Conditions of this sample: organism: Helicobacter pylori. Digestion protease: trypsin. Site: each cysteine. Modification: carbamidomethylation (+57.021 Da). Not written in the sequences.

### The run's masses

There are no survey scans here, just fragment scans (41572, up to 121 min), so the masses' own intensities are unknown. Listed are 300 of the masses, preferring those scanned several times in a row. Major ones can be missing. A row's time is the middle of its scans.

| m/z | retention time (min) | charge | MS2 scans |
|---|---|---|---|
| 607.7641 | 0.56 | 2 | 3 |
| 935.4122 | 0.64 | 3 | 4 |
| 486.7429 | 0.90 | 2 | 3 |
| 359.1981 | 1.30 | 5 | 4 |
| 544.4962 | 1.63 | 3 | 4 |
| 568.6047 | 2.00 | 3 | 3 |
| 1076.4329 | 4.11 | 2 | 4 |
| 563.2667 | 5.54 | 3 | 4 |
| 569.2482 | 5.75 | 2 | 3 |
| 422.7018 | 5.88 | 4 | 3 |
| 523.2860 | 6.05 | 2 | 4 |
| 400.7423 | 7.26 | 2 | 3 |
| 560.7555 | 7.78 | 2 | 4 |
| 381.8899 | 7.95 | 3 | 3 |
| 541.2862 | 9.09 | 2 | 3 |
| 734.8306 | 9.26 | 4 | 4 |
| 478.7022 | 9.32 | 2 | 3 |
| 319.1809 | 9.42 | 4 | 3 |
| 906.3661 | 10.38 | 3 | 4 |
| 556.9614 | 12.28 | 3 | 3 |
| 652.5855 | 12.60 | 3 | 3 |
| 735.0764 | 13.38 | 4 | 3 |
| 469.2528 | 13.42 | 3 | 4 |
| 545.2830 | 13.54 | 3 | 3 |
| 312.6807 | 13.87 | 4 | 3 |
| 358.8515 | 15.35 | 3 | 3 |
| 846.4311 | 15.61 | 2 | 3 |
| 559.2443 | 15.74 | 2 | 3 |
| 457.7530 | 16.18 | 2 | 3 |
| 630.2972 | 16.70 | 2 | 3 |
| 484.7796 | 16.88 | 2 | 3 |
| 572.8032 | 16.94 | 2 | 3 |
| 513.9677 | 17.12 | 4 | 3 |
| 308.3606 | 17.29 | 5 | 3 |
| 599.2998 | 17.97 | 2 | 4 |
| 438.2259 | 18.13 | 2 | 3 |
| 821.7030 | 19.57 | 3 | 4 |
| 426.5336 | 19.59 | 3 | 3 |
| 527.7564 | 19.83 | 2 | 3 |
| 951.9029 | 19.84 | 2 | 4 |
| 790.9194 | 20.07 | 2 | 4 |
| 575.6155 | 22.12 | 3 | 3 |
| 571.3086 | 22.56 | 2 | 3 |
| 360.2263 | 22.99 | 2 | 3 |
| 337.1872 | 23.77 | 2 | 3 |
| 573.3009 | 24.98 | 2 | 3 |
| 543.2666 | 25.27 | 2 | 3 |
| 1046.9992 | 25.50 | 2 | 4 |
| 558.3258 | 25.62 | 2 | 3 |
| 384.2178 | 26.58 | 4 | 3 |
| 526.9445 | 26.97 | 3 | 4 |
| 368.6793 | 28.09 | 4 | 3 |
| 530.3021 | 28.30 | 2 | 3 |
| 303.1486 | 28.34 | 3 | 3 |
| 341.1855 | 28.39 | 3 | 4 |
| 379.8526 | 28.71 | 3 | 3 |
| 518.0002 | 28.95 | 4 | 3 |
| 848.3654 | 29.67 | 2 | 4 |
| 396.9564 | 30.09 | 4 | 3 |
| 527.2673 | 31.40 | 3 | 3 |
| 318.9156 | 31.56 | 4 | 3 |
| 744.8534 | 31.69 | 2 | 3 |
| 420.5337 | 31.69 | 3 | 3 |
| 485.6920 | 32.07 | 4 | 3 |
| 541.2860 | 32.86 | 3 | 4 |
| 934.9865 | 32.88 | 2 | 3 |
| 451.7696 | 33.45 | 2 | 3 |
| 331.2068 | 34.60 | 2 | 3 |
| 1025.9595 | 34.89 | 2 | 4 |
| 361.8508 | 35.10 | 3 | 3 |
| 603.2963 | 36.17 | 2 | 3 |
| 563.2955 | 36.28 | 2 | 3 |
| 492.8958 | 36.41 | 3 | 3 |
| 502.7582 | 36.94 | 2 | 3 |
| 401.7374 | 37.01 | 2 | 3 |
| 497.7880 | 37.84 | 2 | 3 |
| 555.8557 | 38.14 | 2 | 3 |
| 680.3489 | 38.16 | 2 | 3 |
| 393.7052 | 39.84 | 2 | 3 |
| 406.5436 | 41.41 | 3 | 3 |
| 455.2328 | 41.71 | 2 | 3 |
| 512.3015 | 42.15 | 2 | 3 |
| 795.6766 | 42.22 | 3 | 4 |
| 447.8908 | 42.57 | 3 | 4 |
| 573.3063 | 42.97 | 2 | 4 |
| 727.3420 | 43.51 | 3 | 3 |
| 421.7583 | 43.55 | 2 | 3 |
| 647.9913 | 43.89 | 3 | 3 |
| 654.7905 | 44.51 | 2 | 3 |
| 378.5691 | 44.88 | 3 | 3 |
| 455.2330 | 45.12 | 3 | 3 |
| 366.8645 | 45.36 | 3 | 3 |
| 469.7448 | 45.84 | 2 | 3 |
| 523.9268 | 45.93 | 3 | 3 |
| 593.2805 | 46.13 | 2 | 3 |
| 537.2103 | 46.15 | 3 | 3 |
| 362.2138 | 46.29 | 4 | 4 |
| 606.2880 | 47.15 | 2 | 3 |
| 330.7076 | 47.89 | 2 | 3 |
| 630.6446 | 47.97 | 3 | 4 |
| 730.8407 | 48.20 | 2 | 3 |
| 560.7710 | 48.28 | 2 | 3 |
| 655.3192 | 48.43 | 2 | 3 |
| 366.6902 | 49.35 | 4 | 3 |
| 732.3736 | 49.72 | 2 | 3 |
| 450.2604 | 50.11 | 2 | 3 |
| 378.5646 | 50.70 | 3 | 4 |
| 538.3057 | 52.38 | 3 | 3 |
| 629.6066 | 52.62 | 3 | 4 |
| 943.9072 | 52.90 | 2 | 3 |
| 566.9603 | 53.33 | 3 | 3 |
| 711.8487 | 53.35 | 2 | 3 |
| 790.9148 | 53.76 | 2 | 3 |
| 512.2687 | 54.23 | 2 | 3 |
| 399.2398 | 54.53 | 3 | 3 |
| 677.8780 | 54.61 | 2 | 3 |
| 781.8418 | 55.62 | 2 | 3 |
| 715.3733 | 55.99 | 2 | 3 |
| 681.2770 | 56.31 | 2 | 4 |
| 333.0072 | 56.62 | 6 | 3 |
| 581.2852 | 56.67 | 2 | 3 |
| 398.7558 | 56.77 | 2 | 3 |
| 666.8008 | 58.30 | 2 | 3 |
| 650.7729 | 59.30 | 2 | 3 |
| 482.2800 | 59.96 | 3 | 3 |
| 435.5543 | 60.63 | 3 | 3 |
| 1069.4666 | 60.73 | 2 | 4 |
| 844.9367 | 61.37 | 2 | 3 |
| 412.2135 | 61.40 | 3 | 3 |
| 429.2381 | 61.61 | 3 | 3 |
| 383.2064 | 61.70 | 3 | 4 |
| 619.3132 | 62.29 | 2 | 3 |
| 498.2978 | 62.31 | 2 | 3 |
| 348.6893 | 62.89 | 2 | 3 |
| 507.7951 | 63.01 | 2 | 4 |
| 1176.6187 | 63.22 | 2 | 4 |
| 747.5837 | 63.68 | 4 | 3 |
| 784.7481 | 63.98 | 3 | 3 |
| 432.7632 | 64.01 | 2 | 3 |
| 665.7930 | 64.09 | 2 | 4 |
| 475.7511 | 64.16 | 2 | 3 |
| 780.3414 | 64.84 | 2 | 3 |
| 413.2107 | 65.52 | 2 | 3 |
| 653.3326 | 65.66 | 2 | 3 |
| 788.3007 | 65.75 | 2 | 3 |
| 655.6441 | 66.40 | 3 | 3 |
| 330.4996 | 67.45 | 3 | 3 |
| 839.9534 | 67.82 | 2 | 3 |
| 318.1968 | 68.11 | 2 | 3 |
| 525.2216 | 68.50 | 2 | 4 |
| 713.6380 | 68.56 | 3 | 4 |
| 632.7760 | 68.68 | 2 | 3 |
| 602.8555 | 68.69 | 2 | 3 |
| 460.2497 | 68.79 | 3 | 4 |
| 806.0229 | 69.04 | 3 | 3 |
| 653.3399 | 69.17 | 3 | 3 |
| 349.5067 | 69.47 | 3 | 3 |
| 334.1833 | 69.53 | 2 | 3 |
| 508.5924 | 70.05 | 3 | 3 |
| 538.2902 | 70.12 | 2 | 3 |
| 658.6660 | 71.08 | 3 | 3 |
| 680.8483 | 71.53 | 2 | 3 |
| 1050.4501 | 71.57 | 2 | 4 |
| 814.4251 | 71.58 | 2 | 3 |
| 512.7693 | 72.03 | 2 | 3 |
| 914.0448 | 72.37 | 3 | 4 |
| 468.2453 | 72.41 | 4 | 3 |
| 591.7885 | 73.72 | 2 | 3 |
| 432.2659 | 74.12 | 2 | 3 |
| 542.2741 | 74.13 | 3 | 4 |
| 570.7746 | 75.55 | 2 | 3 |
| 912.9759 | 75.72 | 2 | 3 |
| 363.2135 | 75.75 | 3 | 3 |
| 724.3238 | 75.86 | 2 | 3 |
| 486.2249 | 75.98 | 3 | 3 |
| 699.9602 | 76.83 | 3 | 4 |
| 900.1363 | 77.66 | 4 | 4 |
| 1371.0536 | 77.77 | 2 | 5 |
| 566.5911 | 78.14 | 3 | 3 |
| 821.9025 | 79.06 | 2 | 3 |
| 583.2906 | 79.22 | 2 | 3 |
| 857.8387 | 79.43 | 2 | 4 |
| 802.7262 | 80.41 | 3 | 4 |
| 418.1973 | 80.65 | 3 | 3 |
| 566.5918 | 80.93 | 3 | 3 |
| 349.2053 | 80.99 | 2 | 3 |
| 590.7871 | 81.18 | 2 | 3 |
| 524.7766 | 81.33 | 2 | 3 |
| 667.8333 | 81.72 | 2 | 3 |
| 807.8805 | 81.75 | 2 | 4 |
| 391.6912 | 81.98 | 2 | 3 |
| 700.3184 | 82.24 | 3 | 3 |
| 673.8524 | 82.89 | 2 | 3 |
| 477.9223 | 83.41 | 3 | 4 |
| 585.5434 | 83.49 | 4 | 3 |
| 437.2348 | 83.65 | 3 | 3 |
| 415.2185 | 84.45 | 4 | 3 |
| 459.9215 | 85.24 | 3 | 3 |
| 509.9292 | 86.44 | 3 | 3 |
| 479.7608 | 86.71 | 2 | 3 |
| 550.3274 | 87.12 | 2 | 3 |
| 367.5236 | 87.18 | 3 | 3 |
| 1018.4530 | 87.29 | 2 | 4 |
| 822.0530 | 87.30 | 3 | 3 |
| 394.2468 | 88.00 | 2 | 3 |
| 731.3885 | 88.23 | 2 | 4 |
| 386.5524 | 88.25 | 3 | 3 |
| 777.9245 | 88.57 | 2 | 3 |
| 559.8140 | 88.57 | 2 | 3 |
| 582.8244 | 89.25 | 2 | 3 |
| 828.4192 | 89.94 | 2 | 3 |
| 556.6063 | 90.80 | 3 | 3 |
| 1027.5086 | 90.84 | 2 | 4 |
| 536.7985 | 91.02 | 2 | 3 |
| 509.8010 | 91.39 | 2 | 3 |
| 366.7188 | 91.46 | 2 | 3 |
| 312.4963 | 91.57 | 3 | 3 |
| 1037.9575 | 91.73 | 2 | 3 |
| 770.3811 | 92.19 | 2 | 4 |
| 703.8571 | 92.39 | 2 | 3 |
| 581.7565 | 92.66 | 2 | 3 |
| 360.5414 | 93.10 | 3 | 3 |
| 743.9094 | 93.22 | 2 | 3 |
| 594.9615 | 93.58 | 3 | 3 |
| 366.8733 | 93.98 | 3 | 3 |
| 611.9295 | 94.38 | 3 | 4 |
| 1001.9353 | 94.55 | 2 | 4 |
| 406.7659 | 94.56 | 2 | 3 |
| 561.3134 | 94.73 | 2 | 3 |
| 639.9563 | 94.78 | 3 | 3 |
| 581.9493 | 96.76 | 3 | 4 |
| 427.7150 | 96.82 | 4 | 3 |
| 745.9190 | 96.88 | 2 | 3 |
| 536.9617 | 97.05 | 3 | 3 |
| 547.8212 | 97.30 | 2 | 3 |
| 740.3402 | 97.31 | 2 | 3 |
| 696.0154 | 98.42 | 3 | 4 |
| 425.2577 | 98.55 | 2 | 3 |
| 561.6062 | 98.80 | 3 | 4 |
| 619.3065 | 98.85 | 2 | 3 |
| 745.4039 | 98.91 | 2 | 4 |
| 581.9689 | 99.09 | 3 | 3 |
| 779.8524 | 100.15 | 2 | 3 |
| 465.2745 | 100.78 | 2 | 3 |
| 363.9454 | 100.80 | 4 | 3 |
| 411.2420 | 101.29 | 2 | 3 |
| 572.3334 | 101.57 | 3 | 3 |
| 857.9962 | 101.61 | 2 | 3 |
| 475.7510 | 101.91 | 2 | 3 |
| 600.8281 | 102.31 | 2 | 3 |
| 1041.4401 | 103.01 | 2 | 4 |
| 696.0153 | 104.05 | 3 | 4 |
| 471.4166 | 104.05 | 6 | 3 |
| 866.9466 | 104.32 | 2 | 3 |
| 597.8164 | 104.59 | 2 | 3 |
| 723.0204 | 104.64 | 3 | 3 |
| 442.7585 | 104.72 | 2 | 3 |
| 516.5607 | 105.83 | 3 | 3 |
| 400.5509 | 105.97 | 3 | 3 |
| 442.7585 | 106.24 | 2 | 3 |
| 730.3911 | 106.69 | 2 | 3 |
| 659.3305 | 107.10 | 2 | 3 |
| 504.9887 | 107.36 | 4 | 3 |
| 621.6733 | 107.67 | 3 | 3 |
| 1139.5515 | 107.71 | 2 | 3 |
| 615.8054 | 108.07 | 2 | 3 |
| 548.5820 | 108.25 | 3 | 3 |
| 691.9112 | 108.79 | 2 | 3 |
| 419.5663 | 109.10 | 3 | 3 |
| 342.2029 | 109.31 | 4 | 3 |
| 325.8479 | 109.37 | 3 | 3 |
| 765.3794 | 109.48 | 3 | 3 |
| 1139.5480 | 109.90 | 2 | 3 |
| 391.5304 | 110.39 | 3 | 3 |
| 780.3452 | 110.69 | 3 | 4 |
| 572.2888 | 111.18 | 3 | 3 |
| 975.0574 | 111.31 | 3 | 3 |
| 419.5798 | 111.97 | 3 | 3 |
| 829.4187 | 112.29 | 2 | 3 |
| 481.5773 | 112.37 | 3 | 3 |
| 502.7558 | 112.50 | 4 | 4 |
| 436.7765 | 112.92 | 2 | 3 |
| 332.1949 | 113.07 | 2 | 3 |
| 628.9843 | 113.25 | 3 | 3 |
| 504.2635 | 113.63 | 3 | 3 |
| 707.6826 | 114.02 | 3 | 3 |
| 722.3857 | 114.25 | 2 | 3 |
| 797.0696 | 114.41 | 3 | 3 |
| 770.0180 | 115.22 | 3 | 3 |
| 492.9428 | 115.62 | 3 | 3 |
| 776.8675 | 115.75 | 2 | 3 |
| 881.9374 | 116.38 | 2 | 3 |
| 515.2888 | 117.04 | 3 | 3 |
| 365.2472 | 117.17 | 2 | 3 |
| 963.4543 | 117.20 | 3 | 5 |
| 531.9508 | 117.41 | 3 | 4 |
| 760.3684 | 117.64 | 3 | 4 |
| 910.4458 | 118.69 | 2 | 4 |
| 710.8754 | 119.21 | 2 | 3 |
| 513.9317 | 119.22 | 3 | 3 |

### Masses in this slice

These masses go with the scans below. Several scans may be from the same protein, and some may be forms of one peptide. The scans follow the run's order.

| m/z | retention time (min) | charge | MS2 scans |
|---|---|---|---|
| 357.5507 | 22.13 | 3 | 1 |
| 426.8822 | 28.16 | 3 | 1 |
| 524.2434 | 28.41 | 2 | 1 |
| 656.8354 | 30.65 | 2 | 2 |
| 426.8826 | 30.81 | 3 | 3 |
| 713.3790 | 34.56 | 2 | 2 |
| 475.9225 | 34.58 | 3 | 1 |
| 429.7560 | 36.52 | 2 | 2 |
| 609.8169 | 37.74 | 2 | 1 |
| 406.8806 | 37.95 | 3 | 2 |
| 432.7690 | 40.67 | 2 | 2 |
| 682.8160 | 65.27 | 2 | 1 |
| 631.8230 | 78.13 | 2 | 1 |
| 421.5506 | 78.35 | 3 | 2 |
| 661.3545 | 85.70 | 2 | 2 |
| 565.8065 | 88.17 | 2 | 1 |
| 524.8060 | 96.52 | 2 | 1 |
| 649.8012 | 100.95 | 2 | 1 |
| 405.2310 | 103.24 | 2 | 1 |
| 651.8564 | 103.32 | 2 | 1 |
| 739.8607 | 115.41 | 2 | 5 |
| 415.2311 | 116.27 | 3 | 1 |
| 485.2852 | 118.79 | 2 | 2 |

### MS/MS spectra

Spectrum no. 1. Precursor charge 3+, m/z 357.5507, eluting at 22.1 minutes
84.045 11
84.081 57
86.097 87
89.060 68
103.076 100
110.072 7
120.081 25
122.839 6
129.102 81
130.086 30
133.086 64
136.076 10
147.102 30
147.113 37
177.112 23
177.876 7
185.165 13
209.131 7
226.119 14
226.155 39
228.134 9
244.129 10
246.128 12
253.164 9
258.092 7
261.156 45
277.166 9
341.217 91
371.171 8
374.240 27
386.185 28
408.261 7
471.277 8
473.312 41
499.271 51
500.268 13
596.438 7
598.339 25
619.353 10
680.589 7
Marked peaks: 84.08 (imm(K-17)), 86.10 (imm(L/I)), 129.10 (y1-18), 130.09 (y1-17), 147.11 (y1), 209.13 (b2-17), 226.16 (b2), 244.13 (y2-17), 261.16 (y2), 374.24 (y3), 386.19 (b3), 471.28 (a4), 473.31 (y4), 499.27 (b4), 598.34 (b5)
Candidate peptides:
1. KPCIVVLNK (secure)
Source protein: tRNA modification GTPase MnmE (mnmE, A0AAE7TSR3)

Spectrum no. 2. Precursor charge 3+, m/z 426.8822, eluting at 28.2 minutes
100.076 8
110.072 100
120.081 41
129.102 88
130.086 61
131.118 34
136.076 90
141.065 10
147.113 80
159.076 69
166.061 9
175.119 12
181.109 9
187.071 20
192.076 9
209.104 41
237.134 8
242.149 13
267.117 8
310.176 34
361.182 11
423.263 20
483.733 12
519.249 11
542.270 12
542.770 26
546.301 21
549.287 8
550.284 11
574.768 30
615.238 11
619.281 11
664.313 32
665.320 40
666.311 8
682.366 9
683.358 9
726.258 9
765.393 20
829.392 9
Marked peaks: 110.07 (imm(H)), 129.10 (y1-18), 130.09 (y1-17), 136.08 (imm(Y)), 147.11 (y1), 181.11 (int(AH-28)), 209.10 (int(AH)), 242.15 (b2), 310.18 (y2), 423.26 (y3), 483.73 (y7^2+), 519.25 (y8^2+), 574.77 (y9-17^2+), 665.32 (y5-17), 682.37 (y5), 765.39 (y6-64), 829.39 (y6)
Candidate peptides:
1. LQAHM[Oxidation]MQLYK (favoured)
2. LQAHMM[Oxidation]QLYK (outside chance)
Source protein: Membrane protein insertase YidC (yidC, O25989)

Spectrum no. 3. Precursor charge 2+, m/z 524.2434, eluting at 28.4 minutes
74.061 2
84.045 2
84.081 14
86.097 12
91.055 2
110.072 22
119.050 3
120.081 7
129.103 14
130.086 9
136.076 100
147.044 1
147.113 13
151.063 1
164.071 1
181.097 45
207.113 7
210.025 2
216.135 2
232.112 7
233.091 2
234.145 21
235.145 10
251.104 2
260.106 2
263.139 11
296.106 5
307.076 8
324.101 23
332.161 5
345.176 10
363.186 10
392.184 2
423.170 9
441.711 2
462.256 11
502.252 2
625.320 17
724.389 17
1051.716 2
Marked peaks: 84.05 (imm(E-18)), 84.08 (imm(K-17)), 129.10 (y1-18), 130.09 (y1-17), 136.08 (imm(Y)), 147.11 (y1), 216.14 (y2-18), 232.11 (int(CV-28)), 234.15 (y2), 235.15 (int(VY-28)), 260.11 (int(CV)), 263.14 (int(VY)), 296.11 (a2), 324.10 (b2), 345.18 (y3-18), 363.19 (y3), 392.18 (int(YVE)), 423.17 (b3), 462.26 (y4), 625.32 (y5), 724.39 (y6)
Candidate peptides:
1. YCVYVESK (secure)
Source protein: Uncharacterized protein (HGK51_01395, A0ABD7CAZ7)

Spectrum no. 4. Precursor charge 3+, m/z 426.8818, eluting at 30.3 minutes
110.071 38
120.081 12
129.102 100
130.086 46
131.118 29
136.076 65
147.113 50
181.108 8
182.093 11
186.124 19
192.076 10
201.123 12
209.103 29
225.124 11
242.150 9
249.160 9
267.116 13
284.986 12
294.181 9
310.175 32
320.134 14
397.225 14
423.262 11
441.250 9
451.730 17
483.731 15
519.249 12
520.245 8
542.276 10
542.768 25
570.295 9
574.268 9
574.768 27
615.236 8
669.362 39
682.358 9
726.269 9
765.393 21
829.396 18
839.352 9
Marked peaks: 110.07 (imm(H)), 129.10 (y1-18), 130.09 (y1-17), 136.08 (imm(Y)), 147.11 (y1), 181.11 (int(AH-28)), 209.10 (int(AH)), 225.12 (b2-17), 242.15 (b2), 310.18 (y2), 423.26 (y3), 451.73 (y7-64^2+), 483.73 (y7^2+), 519.25 (y8^2+), 574.77 (y9-17^2+), 682.36 (y5), 765.39 (y6-64), 829.40 (y6), 839.35 (b7-17)
Candidate peptides:
1. LQAHM[Oxidation]MQLYK (probable)
2. LQAHMM[Oxidation]QLYK (outside chance)
Source protein: Membrane protein insertase YidC (yidC, O25989)

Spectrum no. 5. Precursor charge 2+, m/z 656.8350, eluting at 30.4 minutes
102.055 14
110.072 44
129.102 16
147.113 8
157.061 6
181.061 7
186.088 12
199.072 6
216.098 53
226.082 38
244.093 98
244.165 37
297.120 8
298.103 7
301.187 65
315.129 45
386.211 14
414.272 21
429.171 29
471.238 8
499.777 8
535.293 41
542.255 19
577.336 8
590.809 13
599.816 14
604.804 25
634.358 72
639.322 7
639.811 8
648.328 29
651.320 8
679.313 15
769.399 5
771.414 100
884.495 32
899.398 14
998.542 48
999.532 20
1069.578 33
Marked peaks: 102.06 (imm(E)), 110.07 (imm(H)), 129.10 (y1-18), 147.11 (y1), 186.09 (int(AN)), 216.10 (a2), 226.08 (b2-18), 244.09 (b2), 244.17 (y2), 297.12 (b3-18), 298.10 (b3-17), 301.19 (y3), 315.13 (b3), 386.21 (y7^2+), 414.27 (y4), 429.17 (b4), 471.24 (int(LHGY)), 499.78 (y9^2+), 535.29 (y10^2+), 542.26 (b5), 577.34 (y5), 590.81 (y11-18^2+), 599.82 (y11^2+), 634.36 (y6), 648.33 (parent-17^2+), 651.32 (a6), 679.31 (b6), 771.41 (y7), 884.50 (y8), 899.40 (b8), 998.54 (y9), 1069.58 (y10)
Candidate peptides:
1. NEANLHGYIGPK (secure)
Source protein: Membrane protein insertase YidC (yidC, O25989)

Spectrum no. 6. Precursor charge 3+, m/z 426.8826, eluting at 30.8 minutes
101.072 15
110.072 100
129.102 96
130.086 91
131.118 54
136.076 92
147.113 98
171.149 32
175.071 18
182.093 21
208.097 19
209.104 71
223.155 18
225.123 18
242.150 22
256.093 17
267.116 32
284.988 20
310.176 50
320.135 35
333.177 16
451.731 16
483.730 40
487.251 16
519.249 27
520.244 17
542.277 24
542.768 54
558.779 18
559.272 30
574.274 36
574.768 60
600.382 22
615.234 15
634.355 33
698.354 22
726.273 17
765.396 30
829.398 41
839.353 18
The same precursor as scan 4. A modification may sit on another residue here, which would move the fragments between the two sites. The peaks in common include scan 4's b2, y1, y2, y6, y7^2+ and y8^2+.
Marked peaks: 101.07 (imm(Q)), 110.07 (imm(H)), 129.10 (y1-18), 130.09 (y1-17), 136.08 (imm(Y)), 147.11 (y1), 209.10 (int(AH)), 225.12 (b2-17), 242.15 (b2), 310.18 (y2), 451.73 (y7-64^2+), 483.73 (y7^2+), 487.25 (y8-64^2+), 519.25 (y8^2+), 574.77 (y9-17^2+), 634.36 (y5-64), 698.35 (y5), 765.40 (y6-64), 829.40 (y6), 839.35 (b7-17)
Candidate peptides:
1. LQAHMM[Oxidation]QLYK (probable)
Source protein: Membrane protein insertase YidC (yidC, O25989)

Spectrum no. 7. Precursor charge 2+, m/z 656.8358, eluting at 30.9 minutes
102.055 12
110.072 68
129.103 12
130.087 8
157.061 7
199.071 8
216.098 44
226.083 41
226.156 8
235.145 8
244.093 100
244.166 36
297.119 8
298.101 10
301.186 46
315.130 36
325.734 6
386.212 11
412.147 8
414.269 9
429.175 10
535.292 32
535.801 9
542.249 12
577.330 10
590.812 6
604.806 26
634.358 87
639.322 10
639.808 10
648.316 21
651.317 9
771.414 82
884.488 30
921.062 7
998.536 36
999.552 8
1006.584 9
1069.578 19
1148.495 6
The same precursor as scan 5. The peaks in common include that scan's y5, y6, y7, y7^2+, y8, y9, y10 and y10^2+.
Marked peaks: 102.06 (imm(E)), 110.07 (imm(H)), 129.10 (y1-18), 130.09 (y1-17), 216.10 (a2), 226.08 (b2-18), 226.16 (y2-18), 244.09 (b2), 244.17 (y2), 297.12 (b3-18), 298.10 (b3-17), 301.19 (y3), 315.13 (b3), 386.21 (y7^2+), 412.15 (b4-17), 414.27 (y4), 429.18 (b4), 535.29 (y10^2+), 542.25 (b5), 577.33 (y5), 590.81 (y11-18^2+), 634.36 (y6), 648.32 (parent-17^2+), 771.41 (y7), 884.49 (y8), 998.54 (y9), 1069.58 (y10)
Candidate peptides:
1. NEANLHGYIGPK (secure)
Source protein: Membrane protein insertase YidC (yidC, O25989)

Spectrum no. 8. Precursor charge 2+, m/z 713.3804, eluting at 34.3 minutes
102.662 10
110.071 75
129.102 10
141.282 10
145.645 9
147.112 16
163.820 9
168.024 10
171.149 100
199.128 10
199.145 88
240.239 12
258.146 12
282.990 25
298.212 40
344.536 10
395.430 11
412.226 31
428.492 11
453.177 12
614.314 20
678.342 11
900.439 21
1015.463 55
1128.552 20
Marked peaks: 110.07 (imm(H)), 129.10 (y1-18), 147.11 (y1), 171.15 (a2), 199.15 (b2), 258.15 (y2-17), 298.21 (b3), 412.23 (y3), 614.31 (y10^2+), 900.44 (y7), 1015.46 (y8), 1128.55 (y9)
Candidate peptides:
1. VVVLDSCQIHQK (secure)
Source protein: Uncharacterized protein (HGK51_01395, A0ABD7CAZ7)

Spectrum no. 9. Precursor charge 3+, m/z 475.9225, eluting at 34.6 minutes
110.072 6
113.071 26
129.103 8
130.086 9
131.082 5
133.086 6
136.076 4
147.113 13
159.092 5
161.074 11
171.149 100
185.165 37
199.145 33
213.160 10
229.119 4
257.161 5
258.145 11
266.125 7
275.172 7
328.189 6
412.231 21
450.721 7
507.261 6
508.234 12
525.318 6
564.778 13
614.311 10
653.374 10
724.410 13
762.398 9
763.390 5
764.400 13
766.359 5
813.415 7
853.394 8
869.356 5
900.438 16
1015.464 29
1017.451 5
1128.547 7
Same neutral mass as scan 8, in a different charge state and at about the same time. Recurring here: that scan's b2, y1, y3, y7, y8, y9 and y10^2+.
Marked peaks: 110.07 (imm(H)), 129.10 (y1-18), 130.09 (y1-17), 147.11 (y1), 171.15 (a2), 185.17 (int(VL-28)), 199.15 (b2), 213.16 (int(VL)), 229.12 (int(LD)), 257.16 (y2-18), 258.15 (y2-17), 266.13 (int(HQ)), 275.17 (y2), 328.19 (int(VLD)), 412.23 (y3), 450.72 (y7^2+), 508.23 (y8^2+), 525.32 (y4), 564.78 (y9^2+), 614.31 (y10^2+), 653.37 (y5), 900.44 (y7), 1015.46 (y8), 1128.55 (y9)
Candidate peptides:
1. VVVLDSCQIHQK (secure)
Source protein: Uncharacterized protein (HGK51_01395, A0ABD7CAZ7)

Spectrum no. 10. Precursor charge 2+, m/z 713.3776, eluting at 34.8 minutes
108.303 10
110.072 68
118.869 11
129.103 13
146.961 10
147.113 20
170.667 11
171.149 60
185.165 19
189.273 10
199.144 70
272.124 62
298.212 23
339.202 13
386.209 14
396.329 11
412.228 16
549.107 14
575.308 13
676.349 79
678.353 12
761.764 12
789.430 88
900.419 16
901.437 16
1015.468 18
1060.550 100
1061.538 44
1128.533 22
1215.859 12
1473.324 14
The same neutral mass as scan 9, at another charge and at about the same time. Shared peaks include scan 9's b2, y1, y3, y7, y8 and y9.
Marked peaks: 110.07 (imm(H)), 129.10 (y1-18), 147.11 (y1), 171.15 (a2), 199.14 (b2), 298.21 (b3), 412.23 (y3), 900.42 (y7), 901.44 (b8), 1015.47 (y8), 1128.53 (y9)
Candidate peptides:
1. VVVLDSCQIHQK (secure)
Source protein: Uncharacterized protein (HGK51_01395, A0ABD7CAZ7)

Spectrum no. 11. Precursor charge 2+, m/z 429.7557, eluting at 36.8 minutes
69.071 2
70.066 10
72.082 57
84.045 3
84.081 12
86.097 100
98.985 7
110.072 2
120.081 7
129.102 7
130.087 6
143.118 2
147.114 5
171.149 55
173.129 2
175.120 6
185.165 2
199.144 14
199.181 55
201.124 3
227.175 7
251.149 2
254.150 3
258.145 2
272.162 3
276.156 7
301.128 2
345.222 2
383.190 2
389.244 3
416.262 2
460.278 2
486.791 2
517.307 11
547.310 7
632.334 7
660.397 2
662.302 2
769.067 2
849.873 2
Marked peaks: 86.10 (imm(L/I)), 175.12 (y1), 199.18 (a2), 227.18 (b2), 345.22 (y3), 416.26 (y4), 517.31 (y5), 632.33 (y6)
Candidate peptides:
1. LIDTAGIR (favoured)
Source protein: tRNA modification GTPase MnmE (mnmE, A0AAE7TSR3), if the peptide is right

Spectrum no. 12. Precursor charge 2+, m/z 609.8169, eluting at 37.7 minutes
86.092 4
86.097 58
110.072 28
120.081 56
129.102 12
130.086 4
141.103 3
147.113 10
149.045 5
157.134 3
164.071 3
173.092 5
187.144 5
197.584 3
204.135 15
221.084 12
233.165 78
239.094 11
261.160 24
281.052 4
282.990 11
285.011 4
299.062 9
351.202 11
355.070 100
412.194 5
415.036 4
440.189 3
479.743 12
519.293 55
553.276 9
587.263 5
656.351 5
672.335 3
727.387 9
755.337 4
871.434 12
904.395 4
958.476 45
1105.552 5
Marked peaks: 86.10 (imm(L/I)), 110.07 (imm(H)), 120.08 (imm(F)), 129.10 (y1-18), 130.09 (y1-17), 147.11 (y1), 204.14 (y2), 233.17 (a2), 261.16 (b2), 351.20 (y3), 479.74 (y10^2+), 519.29 (y5), 553.28 (y11^2+), 656.35 (y6), 727.39 (y7), 871.43 (y9), 958.48 (y10), 1105.55 (y11)
Candidate peptides:
1. IFSGSAHPAFGK (secure)
Source protein: Ribose-phosphate pyrophosphokinase (prs, A0A1Q2PNK4)

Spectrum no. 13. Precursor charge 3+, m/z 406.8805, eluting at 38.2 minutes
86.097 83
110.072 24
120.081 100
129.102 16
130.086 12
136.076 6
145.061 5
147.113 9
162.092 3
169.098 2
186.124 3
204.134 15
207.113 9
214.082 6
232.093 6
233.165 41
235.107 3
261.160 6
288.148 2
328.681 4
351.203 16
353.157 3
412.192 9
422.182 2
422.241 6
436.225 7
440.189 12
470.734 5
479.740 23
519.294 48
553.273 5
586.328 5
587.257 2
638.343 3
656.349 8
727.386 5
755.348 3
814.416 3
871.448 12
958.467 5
Same neutral mass as scan 12, in a different charge state and at about the same time. Shared peaks include that scan's y3, y5, y6, y7, y9, y10, y10^2+ and y11^2+.
Marked peaks: 86.10 (imm(L/I)), 110.07 (imm(H)), 120.08 (imm(F)), 129.10 (y1-18), 130.09 (y1-17), 145.06 (int(SG)), 147.11 (y1), 169.10 (int(PA)), 186.12 (y2-18), 204.13 (y2), 207.11 (int(FS-28)), 214.08 (int(SGS-18)), 232.09 (int(SGS)), 233.17 (a2), 235.11 (int(FS)), 261.16 (b2), 328.68 (y6^2+), 351.20 (y3), 353.16 (int(GSAH)), 422.24 (y4), 436.23 (y9^2+), 470.73 (y10-18^2+), 479.74 (y10^2+), 519.29 (y5), 553.27 (y11^2+), 656.35 (y6), 727.39 (y7), 814.42 (y8), 871.45 (y9), 958.47 (y10)
Candidate peptides:
1. IFSGSAHPAFGK (secure)
Source protein: Ribose-phosphate pyrophosphokinase (prs, A0A1Q2PNK4)

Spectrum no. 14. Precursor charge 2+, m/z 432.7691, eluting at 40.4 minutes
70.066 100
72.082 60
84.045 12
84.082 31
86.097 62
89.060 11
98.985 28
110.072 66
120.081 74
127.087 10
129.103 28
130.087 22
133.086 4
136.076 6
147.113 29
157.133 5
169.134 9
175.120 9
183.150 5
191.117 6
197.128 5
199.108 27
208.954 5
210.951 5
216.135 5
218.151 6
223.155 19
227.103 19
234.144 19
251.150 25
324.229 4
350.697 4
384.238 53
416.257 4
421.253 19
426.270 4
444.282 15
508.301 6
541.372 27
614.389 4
Marked peaks: 70.07 (imm(P)), 84.08 (imm(K-17)), 86.10 (imm(L/I)), 110.07 (imm(H)), 129.10 (y1-18), 130.09 (y1-17), 147.11 (y1), 216.14 (y2-18), 223.16 (a2), 234.14 (y2), 251.15 (b2), 324.23 (int(IPL)), 421.25 (b4), 426.27 (y4-18), 444.28 (y4), 614.39 (y6)
Candidate peptides:
1. HLGIPLSK (secure)
Source protein: Ribose-phosphate pyrophosphokinase (prs, A0A1Q2PNK4)

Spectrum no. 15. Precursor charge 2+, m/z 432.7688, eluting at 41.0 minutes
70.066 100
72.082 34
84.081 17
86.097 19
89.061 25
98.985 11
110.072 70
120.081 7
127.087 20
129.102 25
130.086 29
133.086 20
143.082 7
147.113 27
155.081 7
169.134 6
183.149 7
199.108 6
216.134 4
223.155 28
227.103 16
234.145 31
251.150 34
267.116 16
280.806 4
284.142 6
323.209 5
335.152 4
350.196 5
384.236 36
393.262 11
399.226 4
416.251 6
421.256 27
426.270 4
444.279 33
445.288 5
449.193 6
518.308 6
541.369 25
Same precursor as scan 14. Recurring here: that scan's b2, b4, y1, y2 and y4.
Marked peaks: 70.07 (imm(P)), 84.08 (imm(K-17)), 86.10 (imm(L/I)), 110.07 (imm(H)), 129.10 (y1-18), 130.09 (y1-17), 147.11 (y1), 216.13 (y2-18), 223.16 (a2), 234.15 (y2), 251.15 (b2), 393.26 (a4), 421.26 (b4), 426.27 (y4-18), 444.28 (y4), 518.31 (b5)
Candidate peptides:
1. HLGIPLSK (secure)
Source protein: Ribose-phosphate pyrophosphokinase (prs, A0A1Q2PNK4)

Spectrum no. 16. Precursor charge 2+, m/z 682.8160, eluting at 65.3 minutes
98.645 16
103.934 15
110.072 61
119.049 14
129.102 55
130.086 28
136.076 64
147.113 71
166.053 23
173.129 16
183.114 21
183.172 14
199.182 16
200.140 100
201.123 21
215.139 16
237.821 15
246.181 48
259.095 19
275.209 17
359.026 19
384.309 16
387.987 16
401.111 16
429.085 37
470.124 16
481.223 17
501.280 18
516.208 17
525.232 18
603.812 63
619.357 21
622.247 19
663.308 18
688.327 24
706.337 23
Marked peaks: no assignments
Candidate peptides: unassigned

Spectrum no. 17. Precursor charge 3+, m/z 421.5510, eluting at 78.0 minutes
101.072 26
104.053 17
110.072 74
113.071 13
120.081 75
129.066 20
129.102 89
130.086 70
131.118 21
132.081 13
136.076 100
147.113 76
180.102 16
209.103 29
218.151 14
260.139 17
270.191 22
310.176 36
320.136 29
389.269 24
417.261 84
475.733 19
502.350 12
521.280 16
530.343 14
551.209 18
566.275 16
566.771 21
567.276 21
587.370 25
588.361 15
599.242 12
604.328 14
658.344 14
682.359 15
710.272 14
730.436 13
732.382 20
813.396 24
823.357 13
Against scan 4, this peptide measures about 15.99 Da lighter. Recurring here: scan 4's y1, y2 and y5. Moved by the same mass, divided by the ion's charge: scan 4's y6 to 813.40, y7^2+ to 475.73.
Marked peaks: 101.07 (imm(Q)), 104.05 (imm(M)), 110.07 (imm(H)), 129.10 (y1-18), 130.09 (y1-17), 136.08 (imm(Y)), 147.11 (y1), 310.18 (y2), 475.73 (y7^2+), 566.77 (y9-17^2+), 567.28 (y9-17^2+ isotope), 682.36 (y5), 813.40 (y6), 823.36 (b7-17)
Candidate peptides:
1. LQAHMMQLYK (secure)
Source protein: Membrane protein insertase YidC (yidC, O25989)
Probable co-eluting peptide: RIFIGANTLEK (3+, m/z 421.25): 270.19 (b2), 417.26 (b3), 530.34 (b4), 587.37 (b5), 604.33 (y5)

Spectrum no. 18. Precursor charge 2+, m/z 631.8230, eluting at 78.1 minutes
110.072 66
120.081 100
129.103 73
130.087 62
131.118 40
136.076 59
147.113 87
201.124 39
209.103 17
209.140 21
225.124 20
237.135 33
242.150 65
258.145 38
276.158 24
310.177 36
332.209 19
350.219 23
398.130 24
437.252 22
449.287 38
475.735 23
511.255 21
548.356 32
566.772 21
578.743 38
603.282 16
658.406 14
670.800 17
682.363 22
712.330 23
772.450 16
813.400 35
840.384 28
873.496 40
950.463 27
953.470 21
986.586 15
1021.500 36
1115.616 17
Same neutral mass as scan 17, in a different charge state and at about the same time. Recurring here: that scan's y1, y2, y5, y6 and y7^2+.
Marked peaks: 110.07 (imm(H)), 129.10 (y1-18), 130.09 (y1-17), 136.08 (imm(Y)), 147.11 (y1), 209.10 (int(AH)), 225.12 (b2-17), 242.15 (b2), 310.18 (y2), 475.74 (y7^2+), 511.26 (y8^2+), 566.77 (y9-17^2+), 682.36 (y5), 712.33 (b6), 813.40 (y6), 840.38 (b7), 950.46 (y7), 953.47 (b8), 1021.50 (y8)
Candidate peptides:
1. LQAHMMQLYK (secure)
Source protein: Membrane protein insertase YidC (yidC, O25989)
Probable co-eluting peptide: RIFIGANTLEK (2+, m/z 631.37): 276.16 (y2), 658.41 (b6), 772.45 (b7), 873.50 (b8), 986.59 (b9), 1115.62 (b10)

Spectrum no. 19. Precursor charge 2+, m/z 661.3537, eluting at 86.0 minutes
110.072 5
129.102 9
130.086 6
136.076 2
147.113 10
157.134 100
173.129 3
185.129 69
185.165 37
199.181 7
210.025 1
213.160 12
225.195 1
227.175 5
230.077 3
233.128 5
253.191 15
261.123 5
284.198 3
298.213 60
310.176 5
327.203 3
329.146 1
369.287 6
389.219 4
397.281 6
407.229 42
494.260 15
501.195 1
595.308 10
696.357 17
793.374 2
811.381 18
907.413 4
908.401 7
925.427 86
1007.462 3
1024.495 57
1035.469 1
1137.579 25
Marked peaks: 129.10 (y1-18), 130.09 (y1-17), 136.08 (imm(Y)), 147.11 (y1), 157.13 (a2), 185.13 (b2), 185.17 (int(LV-28)), 199.18 (int(LL-28)), 213.16 (int(LV)), 227.18 (int(LL)), 230.08 (int(ND)), 233.13 (int(PY-28)), 261.12 (int(PY)), 298.21 (b3), 310.18 (y2), 327.20 (int(LVN)), 329.15 (int(VND)), 369.29 (a4), 389.22 (y3-18), 397.28 (b4), 407.23 (y3), 494.26 (y4), 595.31 (y5), 696.36 (y6), 793.37 (y7-18), 811.38 (y7), 907.41 (y8-18), 908.40 (y8-17), 925.43 (y8), 1007.46 (y9-17), 1024.50 (y9), 1137.58 (y10)
Candidate peptides:
1. ALLVNDTTSPYK (secure)
Source protein: a variant or close relative of Fucosyltransferase (F7218_07985, A0A7K1P3R0)

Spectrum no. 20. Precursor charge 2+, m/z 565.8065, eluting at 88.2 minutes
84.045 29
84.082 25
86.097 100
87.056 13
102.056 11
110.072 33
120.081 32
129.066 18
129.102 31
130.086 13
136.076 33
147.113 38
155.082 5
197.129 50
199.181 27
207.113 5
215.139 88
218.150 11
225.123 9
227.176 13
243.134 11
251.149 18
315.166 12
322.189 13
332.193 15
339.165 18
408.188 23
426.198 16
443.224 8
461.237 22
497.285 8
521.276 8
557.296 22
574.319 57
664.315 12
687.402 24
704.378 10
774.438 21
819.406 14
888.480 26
Marked peaks: 84.05 (imm(E-18)), 84.08 (imm(K-17)), 86.10 (imm(L/I)), 87.06 (imm(N)), 102.06 (a1), 129.10 (y1-18), 130.09 (y1-17), 147.11 (y1), 199.18 (int(LL-28)), 215.14 (a2), 218.15 (y2), 225.12 (b2-18), 227.18 (int(LL)), 243.13 (b2), 315.17 (y3-17), 332.19 (y3), 339.17 (b3-18), 426.20 (b4-18), 443.22 (y4-18), 461.24 (y4), 557.30 (b5), 574.32 (y5), 687.40 (y6), 774.44 (y7), 888.48 (y8)
Candidate peptides:
1. EINSLLENAK (secure)
Source protein: a variant or close relative of site-specific DNA-methyltransferase (adenine-specific) (RGC53_01915, A0AAW8XEM9)

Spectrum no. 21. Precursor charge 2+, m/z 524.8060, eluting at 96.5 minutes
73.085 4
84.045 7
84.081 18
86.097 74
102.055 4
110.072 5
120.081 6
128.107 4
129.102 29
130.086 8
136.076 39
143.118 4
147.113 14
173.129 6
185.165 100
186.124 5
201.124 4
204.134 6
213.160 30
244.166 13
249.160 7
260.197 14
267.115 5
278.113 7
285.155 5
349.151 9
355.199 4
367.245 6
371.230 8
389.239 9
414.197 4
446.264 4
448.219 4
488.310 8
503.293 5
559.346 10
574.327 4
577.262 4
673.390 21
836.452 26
Marked peaks: 84.05 (imm(E-18)), 84.08 (imm(K-17)), 86.10 (imm(L/I)), 102.06 (imm(E)), 129.10 (y1-18), 130.09 (y1-17), 136.08 (imm(Y)), 147.11 (y1), 185.17 (a2), 213.16 (b2), 260.20 (y2), 278.11 (int(YN)), 285.16 (int(NAV)), 349.15 (int(YNA)), 371.23 (y3-18), 389.24 (y3), 414.20 (int(NAVE)), 448.22 (int(YNAV)), 488.31 (y4), 559.35 (y5), 673.39 (y6), 836.45 (y7)
Candidate peptides:
1. VLYNAVELK (secure)
Source protein: Membrane protein insertase YidC (yidC, O25989)

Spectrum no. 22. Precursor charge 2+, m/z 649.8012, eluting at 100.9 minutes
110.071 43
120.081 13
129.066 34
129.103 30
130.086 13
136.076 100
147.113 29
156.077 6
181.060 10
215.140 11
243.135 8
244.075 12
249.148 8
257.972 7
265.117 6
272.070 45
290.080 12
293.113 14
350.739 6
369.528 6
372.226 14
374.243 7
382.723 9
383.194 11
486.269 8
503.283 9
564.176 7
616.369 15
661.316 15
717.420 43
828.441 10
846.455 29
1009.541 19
Marked peaks: 129.10 (y1-18), 130.09 (y1-17), 136.08 (imm(Y)), 147.11 (y1), 215.14 (int(TL)), 243.14 (int(LE)), 265.12 (int(YE-28)), 272.07 (b2-18), 290.08 (b2), 293.11 (int(YE)), 374.24 (y3), 503.28 (y4), 564.18 (b4-18), 616.37 (y5), 717.42 (y6), 828.44 (y7-18), 846.46 (y7)
Candidate peptides:
1. ECYETLENLK (secure)
Source protein: site-specific DNA-methyltransferase (adenine-specific) (RGC53_01915, A0AAW8XEM9)

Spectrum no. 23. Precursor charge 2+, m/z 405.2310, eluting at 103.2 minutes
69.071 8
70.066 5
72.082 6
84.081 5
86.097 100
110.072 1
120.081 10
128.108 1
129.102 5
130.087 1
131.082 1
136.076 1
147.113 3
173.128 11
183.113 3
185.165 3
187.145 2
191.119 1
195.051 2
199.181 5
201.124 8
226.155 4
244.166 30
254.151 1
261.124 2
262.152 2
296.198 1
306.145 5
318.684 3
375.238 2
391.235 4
Marked peaks: 70.07 (imm(P)), 84.08 (imm(K-17)), 86.10 (imm(L/I)), 120.08 (imm(F)), 129.10 (y1-18), 130.09 (y1-17), 147.11 (y1), 173.13 (a2), 183.11 (b2-18), 201.12 (b2), 226.16 (y2-18), 244.17 (y2), 254.15 (b3-18), 306.15 (int(SAF)), 391.24 (y3)
Candidate peptides:
1. ISAFFPK (probable)
Source protein: tRNA modification GTPase MnmE (mnmE, A0AAE7TSR3)

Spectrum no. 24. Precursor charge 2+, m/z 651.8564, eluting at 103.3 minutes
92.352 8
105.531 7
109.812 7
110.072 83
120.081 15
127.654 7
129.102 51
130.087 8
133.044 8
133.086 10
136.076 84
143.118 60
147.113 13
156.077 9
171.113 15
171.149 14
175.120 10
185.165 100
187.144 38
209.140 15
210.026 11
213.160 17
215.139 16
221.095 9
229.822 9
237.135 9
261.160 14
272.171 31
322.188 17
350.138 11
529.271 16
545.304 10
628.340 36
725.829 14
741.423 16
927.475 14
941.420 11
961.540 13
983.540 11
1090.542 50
Marked peaks: 136.08 (imm(Y)), 175.12 (y1), 185.17 (a2), 213.16 (b2), 272.17 (y2), 529.27 (y4), 628.34 (y5), 741.42 (y6), 927.48 (y8), 1090.54 (y9)
Candidate peptides:
1. IVYGEIVQEPR (secure)
Source protein: site-specific DNA-methyltransferase (adenine-specific) (RGC53_01915, A0AAW8XEM9)

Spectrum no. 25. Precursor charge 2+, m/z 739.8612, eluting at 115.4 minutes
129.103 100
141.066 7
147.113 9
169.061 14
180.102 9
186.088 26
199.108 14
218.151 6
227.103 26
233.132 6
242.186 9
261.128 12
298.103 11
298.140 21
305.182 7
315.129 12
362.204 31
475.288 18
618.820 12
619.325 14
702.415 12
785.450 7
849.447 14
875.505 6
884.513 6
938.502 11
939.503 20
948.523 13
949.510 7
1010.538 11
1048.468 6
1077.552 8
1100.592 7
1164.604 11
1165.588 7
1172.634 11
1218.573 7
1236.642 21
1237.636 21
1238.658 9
Marked peaks: 129.10 (y1-18), 147.11 (y1), 169.06 (b2-17), 186.09 (b2), 218.15 (y2), 298.10 (b3-17), 305.18 (y3), 315.13 (b3), 362.20 (y4), 475.29 (y5), 702.42 (y7), 785.45 (y8-64), 849.45 (y8), 948.52 (y9), 1077.55 (y10), 1100.59 (y11-64), 1164.60 (y11)
Candidate peptides:
1. ANESEVM[Oxidation]NIIGSAK (secure)
Source protein: Ribose-phosphate pyrophosphokinase (prs, A0A1Q2PNK4)

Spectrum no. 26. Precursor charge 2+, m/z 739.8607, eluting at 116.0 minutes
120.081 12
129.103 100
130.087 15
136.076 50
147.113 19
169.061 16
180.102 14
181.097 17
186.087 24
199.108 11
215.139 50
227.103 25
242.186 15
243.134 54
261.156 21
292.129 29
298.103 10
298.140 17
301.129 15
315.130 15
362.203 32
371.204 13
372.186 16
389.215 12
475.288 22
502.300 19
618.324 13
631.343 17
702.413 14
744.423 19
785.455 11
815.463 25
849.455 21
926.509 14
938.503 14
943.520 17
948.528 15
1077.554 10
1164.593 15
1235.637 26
Same precursor as scan 25. The peaks in common include that scan's y1, y4, y5, y7, y8, y9, y10 and y11.
Marked peaks: 129.10 (y1-18), 130.09 (y1-17), 147.11 (y1), 169.06 (b2-17), 186.09 (b2), 298.10 (b3-17), 315.13 (b3), 362.20 (y4), 475.29 (y5), 702.41 (y7), 785.46 (y8-64), 849.46 (y8), 948.53 (y9), 1077.55 (y10), 1164.59 (y11)
Candidate peptides:
1. ANESEVM[Oxidation]NIIGSAK (secure)
Source protein: Ribose-phosphate pyrophosphokinase (prs, A0A1Q2PNK4)
Probable co-eluting peptide: LEYQQALEIQNK (2+, m/z 738.89): 243.13 (b2), 261.16 (y2), 389.22 (y3), 502.30 (y4), 631.34 (y5), 744.42 (y6), 815.46 (y7), 943.52 (y8)

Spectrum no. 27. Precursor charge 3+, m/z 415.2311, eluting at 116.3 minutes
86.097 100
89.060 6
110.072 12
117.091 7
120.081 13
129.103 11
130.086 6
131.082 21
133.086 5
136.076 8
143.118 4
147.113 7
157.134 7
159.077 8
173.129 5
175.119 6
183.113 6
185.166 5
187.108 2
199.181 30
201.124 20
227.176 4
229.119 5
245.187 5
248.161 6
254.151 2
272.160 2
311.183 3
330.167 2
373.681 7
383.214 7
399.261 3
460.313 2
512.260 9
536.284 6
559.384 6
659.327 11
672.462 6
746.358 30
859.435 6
Marked peaks: 86.10 (imm(L/I)), 110.07 (imm(H)), 120.08 (imm(F)), 131.08 (int(SA-28)), 159.08 (int(SA)), 173.13 (int(LS-28)), 175.12 (y1), 183.11 (int(LS-18)), 199.18 (a2), 201.12 (int(LS)), 227.18 (b2), 254.15 (int(LSA-18)), 272.16 (int(LSA)), 330.17 (y5^2+), 373.68 (y6^2+), 383.21 (y3), 512.26 (y4), 659.33 (y5), 746.36 (y6), 859.44 (y7)
Candidate peptides:
1. LLSAISFEHAR (secure)
Source protein: a variant or close relative of Membrane protein insertase YidC (yidC, O25989)

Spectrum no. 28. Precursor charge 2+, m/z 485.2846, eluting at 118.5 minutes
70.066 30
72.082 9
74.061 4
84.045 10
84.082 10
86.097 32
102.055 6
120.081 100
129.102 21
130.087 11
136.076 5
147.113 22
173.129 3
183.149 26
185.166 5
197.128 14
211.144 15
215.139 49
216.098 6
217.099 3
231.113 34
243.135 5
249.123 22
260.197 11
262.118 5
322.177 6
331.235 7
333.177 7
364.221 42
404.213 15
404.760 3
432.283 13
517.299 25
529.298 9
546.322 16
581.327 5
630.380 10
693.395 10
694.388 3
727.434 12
Marked peaks: 70.07 (imm(P)), 84.05 (imm(E-18)), 84.08 (imm(K-17)), 86.10 (imm(L/I)), 102.06 (a1), 129.10 (y1-18), 130.09 (y1-17), 147.11 (y1), 183.15 (int(LP-28)), 211.14 (int(LP)), 215.14 (a2), 243.14 (b2), 322.18 (b3-18), 333.18 (y3), 364.22 (y7^2+), 404.21 (y4), 517.30 (y5), 581.33 (int(PLLAAD)), 630.38 (y6), 727.43 (y7)
Candidate peptides:
1. ELPLLAADK (secure)
Source protein: Membrane protein insertase YidC (yidC, O25989)

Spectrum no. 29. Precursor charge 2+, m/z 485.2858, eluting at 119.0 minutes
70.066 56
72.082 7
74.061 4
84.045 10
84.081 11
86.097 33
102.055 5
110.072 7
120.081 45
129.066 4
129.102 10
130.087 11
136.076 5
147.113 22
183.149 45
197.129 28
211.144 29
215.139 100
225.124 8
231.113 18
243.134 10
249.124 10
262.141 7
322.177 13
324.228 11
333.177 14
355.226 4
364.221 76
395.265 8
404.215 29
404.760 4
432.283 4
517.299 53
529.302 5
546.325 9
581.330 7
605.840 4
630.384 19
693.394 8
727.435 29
Same precursor as scan 28. Shared peaks include that scan's b2, y1, y3, y4, y5, y6, y7 and y7^2+.
Marked peaks: 70.07 (imm(P)), 84.05 (imm(E-18)), 84.08 (imm(K-17)), 86.10 (imm(L/I)), 102.06 (a1), 129.10 (y1-18), 130.09 (y1-17), 147.11 (y1), 183.15 (int(LP-28)), 211.14 (int(LP)), 215.14 (a2), 225.12 (b2-18), 243.13 (b2), 262.14 (y2), 322.18 (b3-18), 324.23 (int(LPL)), 333.18 (y3), 364.22 (y7^2+), 395.27 (int(PLLA)), 404.22 (y4), 517.30 (y5), 581.33 (int(PLLAAD)), 630.38 (y6), 727.44 (y7)
Candidate peptides:
1. ELPLLAADK (secure)
Source protein: Membrane protein insertase YidC (yidC, O25989)

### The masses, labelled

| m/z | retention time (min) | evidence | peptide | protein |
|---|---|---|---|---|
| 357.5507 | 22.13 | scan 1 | KPCIVVLNK | mnmE |
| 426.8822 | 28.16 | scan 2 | LQAHM[Oxidation]MQLYK (site uncertain) | yidC |
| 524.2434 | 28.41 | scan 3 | YCVYVESK | Uncharacterized protein (A0ABD7CAZ7) |
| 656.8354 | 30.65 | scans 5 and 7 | NEANLHGYIGPK | yidC |
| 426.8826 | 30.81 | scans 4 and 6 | LQAHMM[Oxidation]QLYK | yidC |
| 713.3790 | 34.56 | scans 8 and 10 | VVVLDSCQIHQK | Uncharacterized protein (A0ABD7CAZ7) |
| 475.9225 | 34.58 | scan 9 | VVVLDSCQIHQK | Uncharacterized protein (A0ABD7CAZ7) |
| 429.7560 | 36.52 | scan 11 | LIDTAGIR (uncertain) | mnmE, if the peptide is right |
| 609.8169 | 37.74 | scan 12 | IFSGSAHPAFGK | prs |
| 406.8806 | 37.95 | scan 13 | IFSGSAHPAFGK | prs |
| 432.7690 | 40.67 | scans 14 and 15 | HLGIPLSK | prs |
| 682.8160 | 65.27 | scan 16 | unlabelled | - |
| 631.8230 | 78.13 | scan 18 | LQAHMMQLYK | yidC |
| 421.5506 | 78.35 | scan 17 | LQAHMMQLYK | yidC |
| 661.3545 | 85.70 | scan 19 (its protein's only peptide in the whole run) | ALLVNDTTSPYK | a variant or close relative of Fucosyltransferase (A0A7K1P3R0) (rests on one peptide) |
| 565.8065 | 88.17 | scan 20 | EINSLLENAK | a variant or close relative of site-specific DNA-methyltransferase (adenine-specific) (A0AAW8XEM9) |
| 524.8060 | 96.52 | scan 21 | VLYNAVELK | yidC |
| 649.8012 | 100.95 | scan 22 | ECYETLENLK | site-specific DNA-methyltransferase (adenine-specific) (A0AAW8XEM9) |
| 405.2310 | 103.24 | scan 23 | ISAFFPK | mnmE |
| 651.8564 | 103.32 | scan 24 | IVYGEIVQEPR | site-specific DNA-methyltransferase (adenine-specific) (A0AAW8XEM9) |
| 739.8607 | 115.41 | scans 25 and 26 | ANESEVM[Oxidation]NIIGSAK | prs |
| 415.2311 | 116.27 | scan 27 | LLSAISFEHAR | a variant or close relative of yidC |
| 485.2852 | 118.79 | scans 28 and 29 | ELPLLAADK | yidC |

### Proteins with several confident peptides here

- Scans 1 and 23: 2 peptides of tRNA modification GTPase MnmE (mnmE, A0AAE7TSR3). These scans cover residues 322-330 and 371-377 of its 450 residues. Scan 11 may belong here too.
- Scans 2, 4, 5, 6, 7, 17, 18, 21, 27, 28 and 29: 5 peptides of Membrane protein insertase YidC (yidC, O25989) or of its close relatives.
- Scans 3, 8, 9 and 10: 2 peptides of Uncharacterized protein (HGK51_01395, A0ABD7CAZ7). These scans cover residues 114-121 and 278-289 of its 326 residues.
- Scans 12, 13, 14, 15, 25 and 26: 3 peptides of Ribose-phosphate pyrophosphokinase (prs, A0A1Q2PNK4). These scans cover residues 15-26, 31-38 and 206-219 of its 318 residues.
- Scans 20, 22 and 24: 3 peptides of site-specific DNA-methyltransferase (adenine-specific) (RGC53_01915, A0AAW8XEM9) or of its close relatives.